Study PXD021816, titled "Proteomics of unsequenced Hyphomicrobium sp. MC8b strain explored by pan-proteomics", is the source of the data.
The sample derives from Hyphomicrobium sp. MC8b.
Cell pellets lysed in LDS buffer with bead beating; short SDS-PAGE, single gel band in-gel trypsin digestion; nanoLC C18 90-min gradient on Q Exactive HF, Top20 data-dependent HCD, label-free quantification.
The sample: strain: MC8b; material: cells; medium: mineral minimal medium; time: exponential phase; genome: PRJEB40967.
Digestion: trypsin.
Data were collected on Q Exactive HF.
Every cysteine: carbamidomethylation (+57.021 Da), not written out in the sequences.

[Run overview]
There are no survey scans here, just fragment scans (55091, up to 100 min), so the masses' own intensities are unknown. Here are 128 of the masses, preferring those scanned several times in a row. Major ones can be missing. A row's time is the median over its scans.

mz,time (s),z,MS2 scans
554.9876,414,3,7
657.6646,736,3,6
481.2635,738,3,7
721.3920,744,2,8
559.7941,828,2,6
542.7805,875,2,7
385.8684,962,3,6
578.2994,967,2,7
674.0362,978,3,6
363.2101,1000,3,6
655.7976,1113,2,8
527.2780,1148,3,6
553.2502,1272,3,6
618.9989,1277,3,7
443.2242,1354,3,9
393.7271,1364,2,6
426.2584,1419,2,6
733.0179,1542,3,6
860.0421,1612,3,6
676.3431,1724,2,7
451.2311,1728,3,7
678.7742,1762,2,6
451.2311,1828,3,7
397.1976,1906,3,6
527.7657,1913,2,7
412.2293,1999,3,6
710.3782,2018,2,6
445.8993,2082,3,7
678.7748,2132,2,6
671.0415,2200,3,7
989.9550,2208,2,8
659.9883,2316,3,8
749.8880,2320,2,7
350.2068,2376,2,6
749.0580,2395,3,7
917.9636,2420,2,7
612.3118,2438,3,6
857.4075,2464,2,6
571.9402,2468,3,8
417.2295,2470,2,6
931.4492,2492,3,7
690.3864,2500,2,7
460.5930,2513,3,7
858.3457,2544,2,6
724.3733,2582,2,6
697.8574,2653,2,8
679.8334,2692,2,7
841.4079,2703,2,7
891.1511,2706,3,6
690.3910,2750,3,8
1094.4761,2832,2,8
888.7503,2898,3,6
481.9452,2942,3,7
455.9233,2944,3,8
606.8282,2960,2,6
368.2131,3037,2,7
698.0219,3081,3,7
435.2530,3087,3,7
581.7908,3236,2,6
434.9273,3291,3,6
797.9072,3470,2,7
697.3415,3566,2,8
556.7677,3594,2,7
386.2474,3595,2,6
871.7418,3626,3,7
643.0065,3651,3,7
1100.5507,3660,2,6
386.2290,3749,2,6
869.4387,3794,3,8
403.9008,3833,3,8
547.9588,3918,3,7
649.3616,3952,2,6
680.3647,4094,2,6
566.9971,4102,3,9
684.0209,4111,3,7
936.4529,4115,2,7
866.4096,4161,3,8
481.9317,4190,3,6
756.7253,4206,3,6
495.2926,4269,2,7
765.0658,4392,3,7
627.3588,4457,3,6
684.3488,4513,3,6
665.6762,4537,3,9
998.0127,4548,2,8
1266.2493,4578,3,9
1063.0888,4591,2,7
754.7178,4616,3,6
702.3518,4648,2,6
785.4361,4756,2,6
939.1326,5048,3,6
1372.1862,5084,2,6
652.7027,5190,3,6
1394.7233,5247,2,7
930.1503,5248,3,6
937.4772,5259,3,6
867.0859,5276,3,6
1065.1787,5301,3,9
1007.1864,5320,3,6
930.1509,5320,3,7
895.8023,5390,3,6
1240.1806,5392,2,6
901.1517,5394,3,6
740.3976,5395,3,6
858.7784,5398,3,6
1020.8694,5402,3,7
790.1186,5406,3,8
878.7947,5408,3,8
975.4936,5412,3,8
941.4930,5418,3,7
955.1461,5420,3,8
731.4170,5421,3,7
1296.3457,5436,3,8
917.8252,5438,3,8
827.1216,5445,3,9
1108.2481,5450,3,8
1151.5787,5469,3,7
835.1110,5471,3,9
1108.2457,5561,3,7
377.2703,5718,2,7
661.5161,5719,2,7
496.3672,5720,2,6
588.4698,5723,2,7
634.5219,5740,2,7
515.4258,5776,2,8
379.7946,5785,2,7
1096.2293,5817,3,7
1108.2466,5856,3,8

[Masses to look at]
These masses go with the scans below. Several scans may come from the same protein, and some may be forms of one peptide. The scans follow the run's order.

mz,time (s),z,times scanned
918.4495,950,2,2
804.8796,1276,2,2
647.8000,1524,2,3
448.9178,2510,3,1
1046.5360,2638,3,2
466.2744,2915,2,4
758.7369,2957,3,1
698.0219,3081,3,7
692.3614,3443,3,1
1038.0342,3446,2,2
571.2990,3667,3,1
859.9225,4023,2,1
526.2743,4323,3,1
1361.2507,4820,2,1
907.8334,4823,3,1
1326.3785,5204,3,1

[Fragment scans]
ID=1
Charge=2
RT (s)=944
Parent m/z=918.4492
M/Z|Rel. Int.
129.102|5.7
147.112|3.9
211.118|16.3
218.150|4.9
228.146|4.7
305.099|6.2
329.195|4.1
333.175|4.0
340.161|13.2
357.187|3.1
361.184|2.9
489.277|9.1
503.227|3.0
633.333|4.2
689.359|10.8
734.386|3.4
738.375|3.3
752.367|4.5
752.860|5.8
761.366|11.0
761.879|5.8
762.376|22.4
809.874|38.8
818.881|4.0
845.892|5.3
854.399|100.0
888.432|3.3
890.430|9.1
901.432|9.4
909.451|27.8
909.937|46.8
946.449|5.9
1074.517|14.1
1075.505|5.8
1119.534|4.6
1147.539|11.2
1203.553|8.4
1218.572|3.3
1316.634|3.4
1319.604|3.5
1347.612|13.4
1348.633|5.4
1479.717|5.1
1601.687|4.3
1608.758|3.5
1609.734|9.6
Peak identities: 147.112: y1 | 218.150: y2 | 333.175: y3 | 489.277: y4 | 689.359: y6 | 946.449: y8 | 1074.517: y9 | 1203.553: y10 | 1316.634: y11 | 1479.717: y12 | 1608.758: y13 | 228.146: b2 | 357.187: b3 | 633.333: b5 | 762.376: b6 | 890.430: b7 | 1147.539: b9 | 1218.572: b10 | 1347.612: b11 | 752.367: b12++ | 809.874: b13++ | 129.102: y1-H2O | 211.118: b2-NH3 | 340.161: b3-NH3 | 503.227: b4-NH3 | 329.195: a3 | 734.386: a6 | 1119.534: a9 | 909.451: parent-H2O++ | 909.937: parent-NH3++
Peptide call: AREYLEQQEAERDAK, high, 99%
Source protein: Transcription termination/antitermination protein NusA (nusA, N0BCN7, Hyphomicrobium denitrificans)

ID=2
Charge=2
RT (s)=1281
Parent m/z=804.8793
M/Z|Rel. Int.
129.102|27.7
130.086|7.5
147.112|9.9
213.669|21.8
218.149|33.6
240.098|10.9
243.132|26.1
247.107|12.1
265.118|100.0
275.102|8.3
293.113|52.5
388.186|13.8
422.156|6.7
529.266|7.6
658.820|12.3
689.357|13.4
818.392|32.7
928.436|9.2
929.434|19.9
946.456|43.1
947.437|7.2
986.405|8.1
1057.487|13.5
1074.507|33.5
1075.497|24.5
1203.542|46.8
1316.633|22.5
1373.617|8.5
Against scan 1, this peptide measures about 227.14 Da lighter. Shared peaks include that scan's y1, y2, y6, y8, y9, y10 and y11.
Peak identities: 147.112: y1 | 218.149: y2 | 689.357: y6 | 818.392: y7 | 946.456: y8 | 1074.507: y9 | 1203.542: y10 | 1316.633: y11 | 658.820: y11++ | 293.113: b2 | 129.102: y1-H2O | 130.086: y1-NH3 | 928.436: y8-H2O | 929.434: y8-NH3 | 1057.487: y9-NH3 | 275.102: b2-H2O | 388.186: b3-H2O | 1373.617: b11-H2O | 265.118: a2 | 243.132: internal LE
Peptide call: EYLEQQEAERDAK, high, 99%
Source protein: Transcription termination/antitermination protein NusA (nusA, N0BCN7, Hyphomicrobium denitrificans)

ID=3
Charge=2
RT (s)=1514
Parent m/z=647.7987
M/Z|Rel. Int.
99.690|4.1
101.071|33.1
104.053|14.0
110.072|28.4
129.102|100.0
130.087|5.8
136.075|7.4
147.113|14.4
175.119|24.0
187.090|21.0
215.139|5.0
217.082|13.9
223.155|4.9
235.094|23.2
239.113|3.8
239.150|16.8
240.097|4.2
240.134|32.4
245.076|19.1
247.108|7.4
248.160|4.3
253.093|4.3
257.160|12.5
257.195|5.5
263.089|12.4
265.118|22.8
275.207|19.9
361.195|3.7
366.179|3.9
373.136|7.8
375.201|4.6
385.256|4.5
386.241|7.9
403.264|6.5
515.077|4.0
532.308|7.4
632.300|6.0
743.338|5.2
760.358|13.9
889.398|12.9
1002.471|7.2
Against scan 2, the neutral mass is about 314.16 Da lighter. Shifted by that mass: scan 2's y6 to 375.201 (y3 here), y8 to 632.300 (y5 here), y9 to 760.358 (y6 here), y10 to 889.398 (y7 here).
Peak identities: 175.119: y1 | 375.201: y3 | 632.300: y5 | 760.358: y6 | 889.398: y7 | 743.338: y6-NH3 | 265.118: a2 | 101.071: imm(Q) | 136.075: imm(Y)
Peptide call: EYLEQQEAER, high, 99%
Source protein: Transcription termination/antitermination protein NusA (nusA, N0BCN7, Hyphomicrobium denitrificans)

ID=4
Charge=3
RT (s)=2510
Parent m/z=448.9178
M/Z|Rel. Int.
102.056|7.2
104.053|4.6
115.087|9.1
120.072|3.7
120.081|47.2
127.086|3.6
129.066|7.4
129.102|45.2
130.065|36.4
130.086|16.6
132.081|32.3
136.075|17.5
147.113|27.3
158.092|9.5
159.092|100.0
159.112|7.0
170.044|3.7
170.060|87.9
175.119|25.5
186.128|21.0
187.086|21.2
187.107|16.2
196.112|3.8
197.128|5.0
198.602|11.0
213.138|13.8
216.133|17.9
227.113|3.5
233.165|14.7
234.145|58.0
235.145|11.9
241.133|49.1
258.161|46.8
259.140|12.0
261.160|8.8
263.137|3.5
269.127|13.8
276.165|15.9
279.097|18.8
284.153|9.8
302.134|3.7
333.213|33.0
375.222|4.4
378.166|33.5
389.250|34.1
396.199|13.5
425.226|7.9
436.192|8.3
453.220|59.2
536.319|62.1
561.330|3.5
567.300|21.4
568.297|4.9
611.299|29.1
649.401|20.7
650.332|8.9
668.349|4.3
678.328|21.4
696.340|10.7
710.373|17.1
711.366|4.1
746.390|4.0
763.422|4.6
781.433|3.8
Peak identities: 175.119: y1 | 276.165: y2 | 389.250: y3 | 536.319: y4 | 649.401: y5 | 696.340: b6 | 158.092: y1-NH3 | 259.140: y2-NH3 | 396.199: b3-H2O | 198.602: b3-H2O++ | 453.220: b4-H2O | 227.113: b4-H2O++ | 678.328: b6-H2O | 102.056: a1 | 668.349: a6 | 120.081: imm(F)
Peptide call: EQRGPQIFLTR, high, 99%
Source protein: Transcription termination/antitermination protein NusA (nusA, N0BCN7, Hyphomicrobium denitrificans)

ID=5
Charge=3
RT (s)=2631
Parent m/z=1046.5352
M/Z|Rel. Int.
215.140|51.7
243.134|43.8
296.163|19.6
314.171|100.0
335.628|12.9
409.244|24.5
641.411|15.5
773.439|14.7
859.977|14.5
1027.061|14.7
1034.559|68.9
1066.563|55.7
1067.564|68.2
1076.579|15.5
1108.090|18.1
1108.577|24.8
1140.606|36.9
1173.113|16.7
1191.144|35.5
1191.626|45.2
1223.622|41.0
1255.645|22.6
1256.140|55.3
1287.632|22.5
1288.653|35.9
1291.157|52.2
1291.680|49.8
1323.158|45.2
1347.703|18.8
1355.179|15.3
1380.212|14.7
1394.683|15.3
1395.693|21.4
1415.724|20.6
Peak identities: -
Peptide call: none found

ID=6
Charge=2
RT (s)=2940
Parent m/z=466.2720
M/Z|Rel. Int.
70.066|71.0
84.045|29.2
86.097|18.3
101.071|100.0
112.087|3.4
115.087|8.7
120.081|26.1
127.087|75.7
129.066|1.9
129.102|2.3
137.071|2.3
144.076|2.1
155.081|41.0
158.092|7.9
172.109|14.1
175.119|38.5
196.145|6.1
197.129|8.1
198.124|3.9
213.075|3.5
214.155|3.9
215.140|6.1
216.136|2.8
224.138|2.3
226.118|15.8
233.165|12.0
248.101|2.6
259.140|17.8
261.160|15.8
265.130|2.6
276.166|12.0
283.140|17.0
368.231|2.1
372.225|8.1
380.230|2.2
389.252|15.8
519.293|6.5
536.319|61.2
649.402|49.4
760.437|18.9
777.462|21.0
Against scan 4, this peptide measures about 413.20 Da lighter. Shared peaks include scan 4's y1, y2, y3, y4 and y5. Moved by the same mass: scan 4's b6 to 283.140 (b3 here).
Peak identities: 175.119: y1 | 276.166: y2 | 389.252: y3 | 536.319: y4 | 649.402: y5 | 777.462: y6 | 155.081: b2 | 283.140: b3 | 158.092: y1-NH3 | 259.140: y2-NH3 | 372.225: y3-NH3 | 519.293: y4-NH3 | 760.437: y6-NH3 | 380.230: y6-H2O++ | 137.071: b2-H2O | 265.130: b3-H2O | 127.087: a2 | 197.129: internal LT-H2O | 198.124: internal PQ-CO | 215.140: internal LT | 226.118: internal PQ | 233.165: internal IF-CO | 261.160: internal IF | 70.066: imm(P) | 84.045: imm(Q-NH3) | 86.097: imm(L/I) | 101.071: imm(Q) | 112.087: imm(R-NH3) | 120.081: imm(F)
Peptide call: GPQIFLTR, high, 99%
Source protein: Transcription termination/antitermination protein NusA (nusA, N0BCN7, Hyphomicrobium denitrificans)

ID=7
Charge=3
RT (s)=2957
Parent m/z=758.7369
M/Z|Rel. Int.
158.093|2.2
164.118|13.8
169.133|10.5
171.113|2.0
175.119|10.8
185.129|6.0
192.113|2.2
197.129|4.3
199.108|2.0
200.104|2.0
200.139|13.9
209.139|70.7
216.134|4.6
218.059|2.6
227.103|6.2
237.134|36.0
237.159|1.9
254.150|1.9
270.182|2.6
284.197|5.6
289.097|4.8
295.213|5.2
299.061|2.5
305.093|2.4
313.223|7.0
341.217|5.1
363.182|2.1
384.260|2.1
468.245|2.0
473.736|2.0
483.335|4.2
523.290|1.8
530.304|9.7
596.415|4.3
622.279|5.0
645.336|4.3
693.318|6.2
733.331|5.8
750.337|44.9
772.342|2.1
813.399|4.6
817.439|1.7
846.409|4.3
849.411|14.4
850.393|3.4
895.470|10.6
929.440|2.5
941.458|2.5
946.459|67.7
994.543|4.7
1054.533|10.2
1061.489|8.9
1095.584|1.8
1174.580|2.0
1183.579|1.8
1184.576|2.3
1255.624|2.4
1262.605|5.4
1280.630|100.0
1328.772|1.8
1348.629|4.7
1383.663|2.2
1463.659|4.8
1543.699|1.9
Peak identities: 175.119: y1 | 363.182: y3 | 622.279: y5 | 693.318: y6 | 750.337: y7 | 849.411: y8 | 946.459: y9 | 473.736: y9++ | 1061.489: y10 | 1174.580: y11 | 1348.629: y13 | 1463.659: y14 | 200.139: b2 | 313.223: b3 | 384.260: b4 | 483.335: b5 | 596.415: b6 | 158.093: y1-NH3 | 929.440: y9-NH3 | 295.213: b3-H2O | 254.150: internal PVG | 284.197: internal IAV | 289.097: internal GAC
Peptide call: AKIAVISKDSSIDPVGACVGMR, high, 99%
Source protein: Transcription termination/antitermination protein NusA (nusA, N0BCN7, Hyphomicrobium denitrificans)

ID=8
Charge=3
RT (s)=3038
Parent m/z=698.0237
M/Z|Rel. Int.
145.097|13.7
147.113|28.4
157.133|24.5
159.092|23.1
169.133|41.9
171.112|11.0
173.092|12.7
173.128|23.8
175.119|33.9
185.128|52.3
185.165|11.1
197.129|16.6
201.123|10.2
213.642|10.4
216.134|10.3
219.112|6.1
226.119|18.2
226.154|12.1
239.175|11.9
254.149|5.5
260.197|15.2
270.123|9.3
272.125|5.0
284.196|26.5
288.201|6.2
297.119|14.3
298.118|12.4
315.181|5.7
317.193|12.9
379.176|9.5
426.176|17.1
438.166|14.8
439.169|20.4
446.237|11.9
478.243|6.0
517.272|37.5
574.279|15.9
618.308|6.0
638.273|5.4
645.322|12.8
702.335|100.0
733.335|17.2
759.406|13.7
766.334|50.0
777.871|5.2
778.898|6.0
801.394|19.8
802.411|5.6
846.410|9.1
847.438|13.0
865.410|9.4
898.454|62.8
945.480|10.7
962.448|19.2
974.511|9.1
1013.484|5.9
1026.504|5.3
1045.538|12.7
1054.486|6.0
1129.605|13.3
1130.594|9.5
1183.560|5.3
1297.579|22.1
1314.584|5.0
Peak identities: 175.119: y1 | 379.176: y3 | 478.243: y4 | 638.273: y5 | 766.334: y7 | 865.410: y8 | 962.448: y9 | 185.128: b2 | 284.196: b3 | 1129.605: b11 | 574.279: y5-CH4SO | 702.335: y7-CH4SO | 898.454: y9-CH4SO | 1013.484: y10-CH4SO | 157.133: a2 | 254.149: internal PVG
Peptide call: IAVISKDSSIDPVGACVGM(+15.99)R at M+1, fairly high, 90%
Source protein: Transcription termination/antitermination protein NusA (nusA, N0BCN7, Hyphomicrobium denitrificans)

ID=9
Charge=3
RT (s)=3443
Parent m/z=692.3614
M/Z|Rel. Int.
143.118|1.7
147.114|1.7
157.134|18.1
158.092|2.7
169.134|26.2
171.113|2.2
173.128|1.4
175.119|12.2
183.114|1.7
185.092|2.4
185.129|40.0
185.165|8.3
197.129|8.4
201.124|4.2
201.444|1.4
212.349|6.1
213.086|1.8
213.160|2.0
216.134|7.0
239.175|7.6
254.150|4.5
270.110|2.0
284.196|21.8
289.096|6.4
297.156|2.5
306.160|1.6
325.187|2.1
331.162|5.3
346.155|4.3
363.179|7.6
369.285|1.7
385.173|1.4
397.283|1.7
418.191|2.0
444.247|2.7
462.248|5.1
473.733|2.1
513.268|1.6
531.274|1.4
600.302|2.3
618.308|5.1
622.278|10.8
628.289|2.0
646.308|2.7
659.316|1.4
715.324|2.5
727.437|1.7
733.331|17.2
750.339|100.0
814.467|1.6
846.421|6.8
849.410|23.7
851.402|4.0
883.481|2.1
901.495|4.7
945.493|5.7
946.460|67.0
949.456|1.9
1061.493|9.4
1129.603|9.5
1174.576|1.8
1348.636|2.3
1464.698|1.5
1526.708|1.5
Against scan 7, this peptide measures about 199.13 Da lighter. The peaks in common include that scan's y5, y7, y8, y9, y9++, y10, y11 and y13. Shifted by that mass: scan 7's b4 to 185.129 (b2 here), b6 to 397.283 (b4 here).
Peak identities: 175.119: y1 | 306.160: y2 | 363.179: y3 | 462.248: y4 | 622.278: y5 | 750.339: y7 | 849.410: y8 | 946.460: y9 | 473.733: y9++ | 1061.493: y10 | 1174.576: y11 | 1348.636: y13 | 185.129: b2 | 284.196: b3 | 397.283: b4 | 727.437: b7 | 814.467: b8 | 901.495: b9 | 1129.603: b11 | 158.092: y1-NH3 | 346.155: y3-NH3 | 883.481: b9-H2O | 157.134: a2 | 369.285: a4 | 143.118: internal AV-CO | 169.134: internal PV-CO | 171.113: internal AV | 173.128: internal IS-CO | 183.114: internal IS-H2O | 185.092: internal DP-CO | 185.165: internal VI-CO | 197.129: internal PV | 201.124: internal IS | 213.086: internal DP | 213.160: internal VI | 216.134: internal SK | 254.150: internal PVG | 289.096: internal GAC | 325.187: internal PVGA | 331.162: internal SKD | 418.191: internal SKDS | 444.247: internal ISKD
Peptide call: IAVISKDSSIDPVGACVGMR, high, 99%
Source protein: Transcription termination/antitermination protein NusA (nusA, N0BCN7, Hyphomicrobium denitrificans)

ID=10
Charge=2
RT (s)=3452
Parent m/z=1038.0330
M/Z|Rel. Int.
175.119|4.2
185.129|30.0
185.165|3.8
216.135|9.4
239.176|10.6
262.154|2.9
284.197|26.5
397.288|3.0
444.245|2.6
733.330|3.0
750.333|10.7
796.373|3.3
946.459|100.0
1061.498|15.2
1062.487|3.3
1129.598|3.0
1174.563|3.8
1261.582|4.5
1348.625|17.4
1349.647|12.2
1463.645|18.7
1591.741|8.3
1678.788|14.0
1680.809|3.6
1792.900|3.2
The same neutral mass as scan 9, at another charge and at about the same time. The peaks in common include that scan's b4, b11, y1, y7, y9, y10, y11 and y13.
Peak identities: 175.119: y1 | 750.333: y7 | 946.459: y9 | 1061.498: y10 | 1174.563: y11 | 1261.582: y12 | 1348.625: y13 | 1463.645: y14 | 1591.741: y15 | 796.373: y15++ | 1678.788: y16 | 185.129: b2 | 284.197: b3 | 397.288: b4 | 1129.598: b11 | 216.135: internal SK | 444.245: internal ISKD
Peptide call: IAVISKDSSIDPVGACVGMR, high, 99%
Source protein: Transcription termination/antitermination protein NusA (nusA, N0BCN7, Hyphomicrobium denitrificans)

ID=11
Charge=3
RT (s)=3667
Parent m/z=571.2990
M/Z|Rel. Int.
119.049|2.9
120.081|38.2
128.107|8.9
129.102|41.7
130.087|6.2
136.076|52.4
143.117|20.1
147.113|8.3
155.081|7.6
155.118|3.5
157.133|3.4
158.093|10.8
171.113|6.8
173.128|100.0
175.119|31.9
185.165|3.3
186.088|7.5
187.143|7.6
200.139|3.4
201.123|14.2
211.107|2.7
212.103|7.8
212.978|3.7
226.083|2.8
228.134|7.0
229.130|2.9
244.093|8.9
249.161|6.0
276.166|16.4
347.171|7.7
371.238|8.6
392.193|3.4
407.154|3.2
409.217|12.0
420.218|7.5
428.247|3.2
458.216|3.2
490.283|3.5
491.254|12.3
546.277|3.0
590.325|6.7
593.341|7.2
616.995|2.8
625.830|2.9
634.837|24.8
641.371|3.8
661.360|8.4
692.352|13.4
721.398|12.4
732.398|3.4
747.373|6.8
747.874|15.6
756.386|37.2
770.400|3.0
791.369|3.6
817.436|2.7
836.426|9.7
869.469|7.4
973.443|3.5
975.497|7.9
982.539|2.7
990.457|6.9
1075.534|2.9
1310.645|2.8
Peak identities: 175.119: y1 | 409.217: y3 | 593.341: y5 | 721.398: y7 | 836.426: y8 | 634.837: y11++ | 692.352: y12++ | 756.386: y13++ | 201.123: b2 | 158.093: y1-NH3 | 229.130: y2-NH3 | 392.193: y3-NH3 | 975.497: y9-NH3 | 625.830: y11-H2O++ | 747.373: y13-H2O++ | 747.874: y13-NH3++ | 173.128: a2 | 200.139: internal VQ-CO | 228.134: internal VQ | 244.093: internal QD | 407.154: internal QDY | 136.076: imm(Y)
Peptide call: TVQDYIRDGAAIYAR, high, 99%
Source protein: Precorrin-8X methylmutase (SAMN04488557_0516, A0A1I7MVY2, Hyphomicrobium facile)

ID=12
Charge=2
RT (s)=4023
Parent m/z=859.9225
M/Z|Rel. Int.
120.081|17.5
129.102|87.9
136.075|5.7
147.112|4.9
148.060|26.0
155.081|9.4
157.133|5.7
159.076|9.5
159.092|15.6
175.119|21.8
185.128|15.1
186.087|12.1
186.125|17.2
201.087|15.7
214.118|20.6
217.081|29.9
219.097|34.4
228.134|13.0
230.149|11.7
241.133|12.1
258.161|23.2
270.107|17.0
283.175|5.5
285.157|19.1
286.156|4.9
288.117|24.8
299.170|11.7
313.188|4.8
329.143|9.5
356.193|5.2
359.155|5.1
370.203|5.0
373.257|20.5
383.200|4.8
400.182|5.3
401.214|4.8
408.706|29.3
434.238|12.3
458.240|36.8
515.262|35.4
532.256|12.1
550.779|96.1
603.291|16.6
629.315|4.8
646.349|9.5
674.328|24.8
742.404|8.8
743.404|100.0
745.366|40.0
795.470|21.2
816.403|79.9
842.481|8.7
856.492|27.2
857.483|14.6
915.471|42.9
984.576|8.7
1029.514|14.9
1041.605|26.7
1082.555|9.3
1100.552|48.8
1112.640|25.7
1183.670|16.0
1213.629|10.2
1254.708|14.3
Peak identities: 148.060: y1 | 219.097: y2 | 186.125: b2 | 401.214: b5 | 532.256: b6 | 603.291: b7 | 674.328: b8 | 745.366: b9 | 816.403: b10 | 408.706: b10++ | 915.471: b11 | 458.240: b11++ | 1029.514: b12 | 515.262: b12++ | 1100.552: b13 | 550.779: b13++ | 1213.629: b14 | 201.087: y2-H2O | 383.200: b5-H2O | 157.133: internal AL-CO | 159.076: internal SA | 185.128: internal AL | 186.087: internal NA | 214.118: internal VN | 217.081: internal SE | 270.107: internal ASE-H2O | 285.157: internal AVN | 288.117: internal ASE | 299.170: internal NAL | 313.188: internal AAAV | 356.193: internal AAVN | 359.155: internal ASEA
Peptide call: KGGSAMAAAAVNALASEAE, high, 99%
Source protein: Precorrin-8X methylmutase (SAMN04488557_0516, A0A1I7MVY2, Hyphomicrobium facile)

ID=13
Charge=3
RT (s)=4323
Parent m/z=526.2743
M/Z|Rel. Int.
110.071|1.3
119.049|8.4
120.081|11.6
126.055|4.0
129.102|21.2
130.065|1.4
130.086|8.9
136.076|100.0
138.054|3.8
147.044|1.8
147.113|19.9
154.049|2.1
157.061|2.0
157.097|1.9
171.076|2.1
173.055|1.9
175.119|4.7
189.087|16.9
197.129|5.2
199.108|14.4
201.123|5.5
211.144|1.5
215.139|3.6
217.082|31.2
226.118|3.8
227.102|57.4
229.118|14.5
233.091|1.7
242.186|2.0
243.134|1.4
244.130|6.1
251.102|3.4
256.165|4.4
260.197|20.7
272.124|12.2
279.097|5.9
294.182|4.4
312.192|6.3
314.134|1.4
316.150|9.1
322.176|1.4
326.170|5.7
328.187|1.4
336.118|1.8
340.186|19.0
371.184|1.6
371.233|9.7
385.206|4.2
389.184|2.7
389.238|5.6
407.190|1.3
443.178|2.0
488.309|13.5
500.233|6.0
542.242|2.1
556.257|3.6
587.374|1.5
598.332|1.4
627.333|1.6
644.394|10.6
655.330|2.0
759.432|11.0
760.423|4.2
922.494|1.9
Peak identities: -
Peptide call: not identified

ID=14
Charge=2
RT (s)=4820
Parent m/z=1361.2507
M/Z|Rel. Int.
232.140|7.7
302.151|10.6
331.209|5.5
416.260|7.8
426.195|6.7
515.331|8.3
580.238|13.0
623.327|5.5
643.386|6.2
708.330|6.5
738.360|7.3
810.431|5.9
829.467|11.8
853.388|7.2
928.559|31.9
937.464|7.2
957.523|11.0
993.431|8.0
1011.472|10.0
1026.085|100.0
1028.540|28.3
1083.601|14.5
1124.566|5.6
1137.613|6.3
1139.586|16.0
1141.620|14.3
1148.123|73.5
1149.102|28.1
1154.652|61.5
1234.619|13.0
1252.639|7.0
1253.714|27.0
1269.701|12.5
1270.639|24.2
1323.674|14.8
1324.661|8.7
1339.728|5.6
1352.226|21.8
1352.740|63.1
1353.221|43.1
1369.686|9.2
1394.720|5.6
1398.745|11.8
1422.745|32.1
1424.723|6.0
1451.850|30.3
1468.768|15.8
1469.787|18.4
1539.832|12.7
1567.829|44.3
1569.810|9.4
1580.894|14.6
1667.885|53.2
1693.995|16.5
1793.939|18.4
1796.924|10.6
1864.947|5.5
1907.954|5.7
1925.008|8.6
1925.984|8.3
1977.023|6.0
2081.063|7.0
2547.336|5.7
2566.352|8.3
Peak identities: 232.140: y2 | 416.260: y4 | 928.559: y9 | 1154.652: y11 | 1253.714: y12 | 1451.850: y14 | 1580.894: y15 | 1693.995: y16 | 1026.085: y19++ | 1083.601: y20++ | 1148.123: y21++ | 1270.639: b11 | 1369.686: b12 | 1468.768: b13 | 1567.829: b14 | 1793.939: b16 | 1864.947: b17 | 2547.336: b24 | 1137.613: y11-NH3 | 1139.586: y21-NH3++ | 1011.472: b9-NH3 | 1124.566: b10-NH3 | 1252.639: b11-H2O | 1539.832: a14 | 1352.226: parent-H2O++ | 1352.740: parent-NH3++ | 426.195: internal PEAQ
Peptide call: VVLDEDSNRIEVVVPEAQLSLAIGR, fairly high, 90%
Source protein: Transcription termination/antitermination protein NusA (nusA, N0BCN7, Hyphomicrobium denitrificans)

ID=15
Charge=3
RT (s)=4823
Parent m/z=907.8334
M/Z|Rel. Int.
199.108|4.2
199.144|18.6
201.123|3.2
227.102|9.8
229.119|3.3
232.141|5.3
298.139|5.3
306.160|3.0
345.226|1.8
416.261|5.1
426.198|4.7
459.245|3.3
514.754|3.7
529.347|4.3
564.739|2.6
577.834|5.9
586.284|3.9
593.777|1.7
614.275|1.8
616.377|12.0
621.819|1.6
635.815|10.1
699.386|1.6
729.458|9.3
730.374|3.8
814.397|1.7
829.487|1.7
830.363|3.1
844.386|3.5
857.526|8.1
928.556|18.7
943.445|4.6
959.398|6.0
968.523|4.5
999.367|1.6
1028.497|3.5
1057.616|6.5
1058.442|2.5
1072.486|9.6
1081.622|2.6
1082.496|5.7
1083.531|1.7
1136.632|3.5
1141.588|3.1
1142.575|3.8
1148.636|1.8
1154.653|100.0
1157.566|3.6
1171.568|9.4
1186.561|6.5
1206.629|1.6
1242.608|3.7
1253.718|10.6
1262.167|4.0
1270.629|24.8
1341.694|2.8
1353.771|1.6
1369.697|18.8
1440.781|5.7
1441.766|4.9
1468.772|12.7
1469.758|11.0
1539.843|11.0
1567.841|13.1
The same neutral mass as scan 14, at another charge and at about the same time. Recurring here: that scan's b12, b13, b14, y2, y4, y9, y11 and y12.
Peak identities: 232.141: y2 | 345.226: y3 | 416.261: y4 | 529.347: y5 | 616.377: y6 | 729.458: y7 | 857.526: y8 | 928.556: y9 | 1057.616: y10 | 1154.653: y11 | 577.834: y11++ | 1253.718: y12 | 1262.167: y23++ | 199.144: b2 | 1028.497: b9 | 514.754: b9++ | 1141.588: b10 | 1270.629: b11 | 635.815: b11++ | 1369.697: b12 | 1468.772: b13 | 1567.841: b14 | 1136.632: y11-H2O | 1341.694: a12 | 1539.843: a14 | 199.108: internal PE-CO | 201.123: internal LS | 227.102: internal PE | 229.119: internal LD | 298.139: internal PEA | 426.198: internal PEAQ
Peptide call: VVLDEDSNRIEVVVPEAQLSLAIGR, high, 99%
Source protein: Transcription termination/antitermination protein NusA (nusA, N0BCN7, Hyphomicrobium denitrificans)

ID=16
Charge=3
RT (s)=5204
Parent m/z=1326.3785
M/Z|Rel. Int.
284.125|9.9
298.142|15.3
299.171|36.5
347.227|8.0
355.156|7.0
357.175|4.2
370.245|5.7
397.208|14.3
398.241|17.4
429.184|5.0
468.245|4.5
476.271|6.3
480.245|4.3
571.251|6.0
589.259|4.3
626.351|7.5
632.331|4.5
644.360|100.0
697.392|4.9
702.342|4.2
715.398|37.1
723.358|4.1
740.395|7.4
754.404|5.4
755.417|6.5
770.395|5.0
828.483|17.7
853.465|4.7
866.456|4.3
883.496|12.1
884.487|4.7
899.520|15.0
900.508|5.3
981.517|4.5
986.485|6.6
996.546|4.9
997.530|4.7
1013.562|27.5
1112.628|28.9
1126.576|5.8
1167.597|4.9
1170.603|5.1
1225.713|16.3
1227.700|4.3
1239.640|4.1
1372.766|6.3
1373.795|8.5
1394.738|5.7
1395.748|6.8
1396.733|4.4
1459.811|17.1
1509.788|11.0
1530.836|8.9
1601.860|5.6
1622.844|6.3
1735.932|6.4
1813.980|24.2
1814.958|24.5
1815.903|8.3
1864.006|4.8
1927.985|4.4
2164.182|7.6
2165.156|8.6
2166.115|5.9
Peak identities: 347.227: y3 | 476.271: y4 | 644.360: y6 | 715.398: y7 | 828.483: y8 | 899.520: y9 | 1013.562: y10 | 1112.628: y11 | 1225.713: y12 | 1372.766: y13 | 1459.811: y14 | 1530.836: y15 | 1601.860: y16 | 1813.980: y18 | 1927.985: y19 | 299.171: b3 | 398.241: b4 | 740.395: b7 | 853.465: b8 | 981.517: b9 | 1167.597: b11 | 1394.738: b13 | 1509.788: b14 | 1622.844: b15 | 1735.932: b16 | 1864.006: b17 | 2164.182: b19 | 626.351: y6-H2O | 697.392: y7-H2O | 996.546: y10-NH3 | 1396.733: y26-H2O++ | 723.358: b7-NH3 | 370.245: a4 | 284.125: internal PDA | 357.175: internal NEL | 397.208: internal PAEV | 429.184: internal QWN | 589.259: internal PDAASF | 1395.748: b13 13C
Peptide call: VQAVVNELQGEKVDIIQWNPDAASFIVNALAPAEVTK, high, 99%
Source protein: Transcription termination/antitermination protein NusA (nusA, N0BCN7, Hyphomicrobium denitrificans)

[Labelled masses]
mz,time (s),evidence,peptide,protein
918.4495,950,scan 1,AREYLEQQEAERDAK,nusA
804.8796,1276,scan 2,EYLEQQEAERDAK,nusA
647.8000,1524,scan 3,EYLEQQEAER,nusA
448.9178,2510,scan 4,EQRGPQIFLTR,nusA
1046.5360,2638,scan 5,unknown,-
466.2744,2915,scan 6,GPQIFLTR,nusA
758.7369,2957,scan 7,AKIAVISKDSSIDPVGACVGMR,nusA
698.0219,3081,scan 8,IAVISKDSSIDPVGACVGM(+15.99)R at M+1,nusA
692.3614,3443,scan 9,IAVISKDSSIDPVGACVGMR,nusA
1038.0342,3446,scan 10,IAVISKDSSIDPVGACVGMR,nusA
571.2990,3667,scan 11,TVQDYIRDGAAIYAR,Precorrin-8X methylmutase (A0A1I7MVY2)
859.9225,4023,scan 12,KGGSAMAAAAVNALASEAE,Precorrin-8X methylmutase (A0A1I7MVY2)
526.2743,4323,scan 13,unknown,-
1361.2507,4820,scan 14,VVLDEDSNRIEVVVPEAQLSLAIGR,nusA
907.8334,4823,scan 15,VVLDEDSNRIEVVVPEAQLSLAIGR,nusA
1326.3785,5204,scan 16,VQAVVNELQGEKVDIIQWNPDAASFIVNALAPAEVTK,nusA

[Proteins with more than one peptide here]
- Scans 1, 2, 3, 4, 6, 7, 8, 9, 10, 14, 15 and 16: 9 peptides of Transcription termination/antitermination protein NusA (nusA, N0BCN7, Hyphomicrobium denitrificans). These scans cover residues 196-206, 241-262, 266-327 and 417-431 of its 543 residues.
- Scans 11 and 12: 2 peptides of Precorrin-8X methylmutase (SAMN04488557_0516, A0A1I7MVY2, Hyphomicrobium facile). These scans cover residues 2-16 and 191-209 of its 209 residues.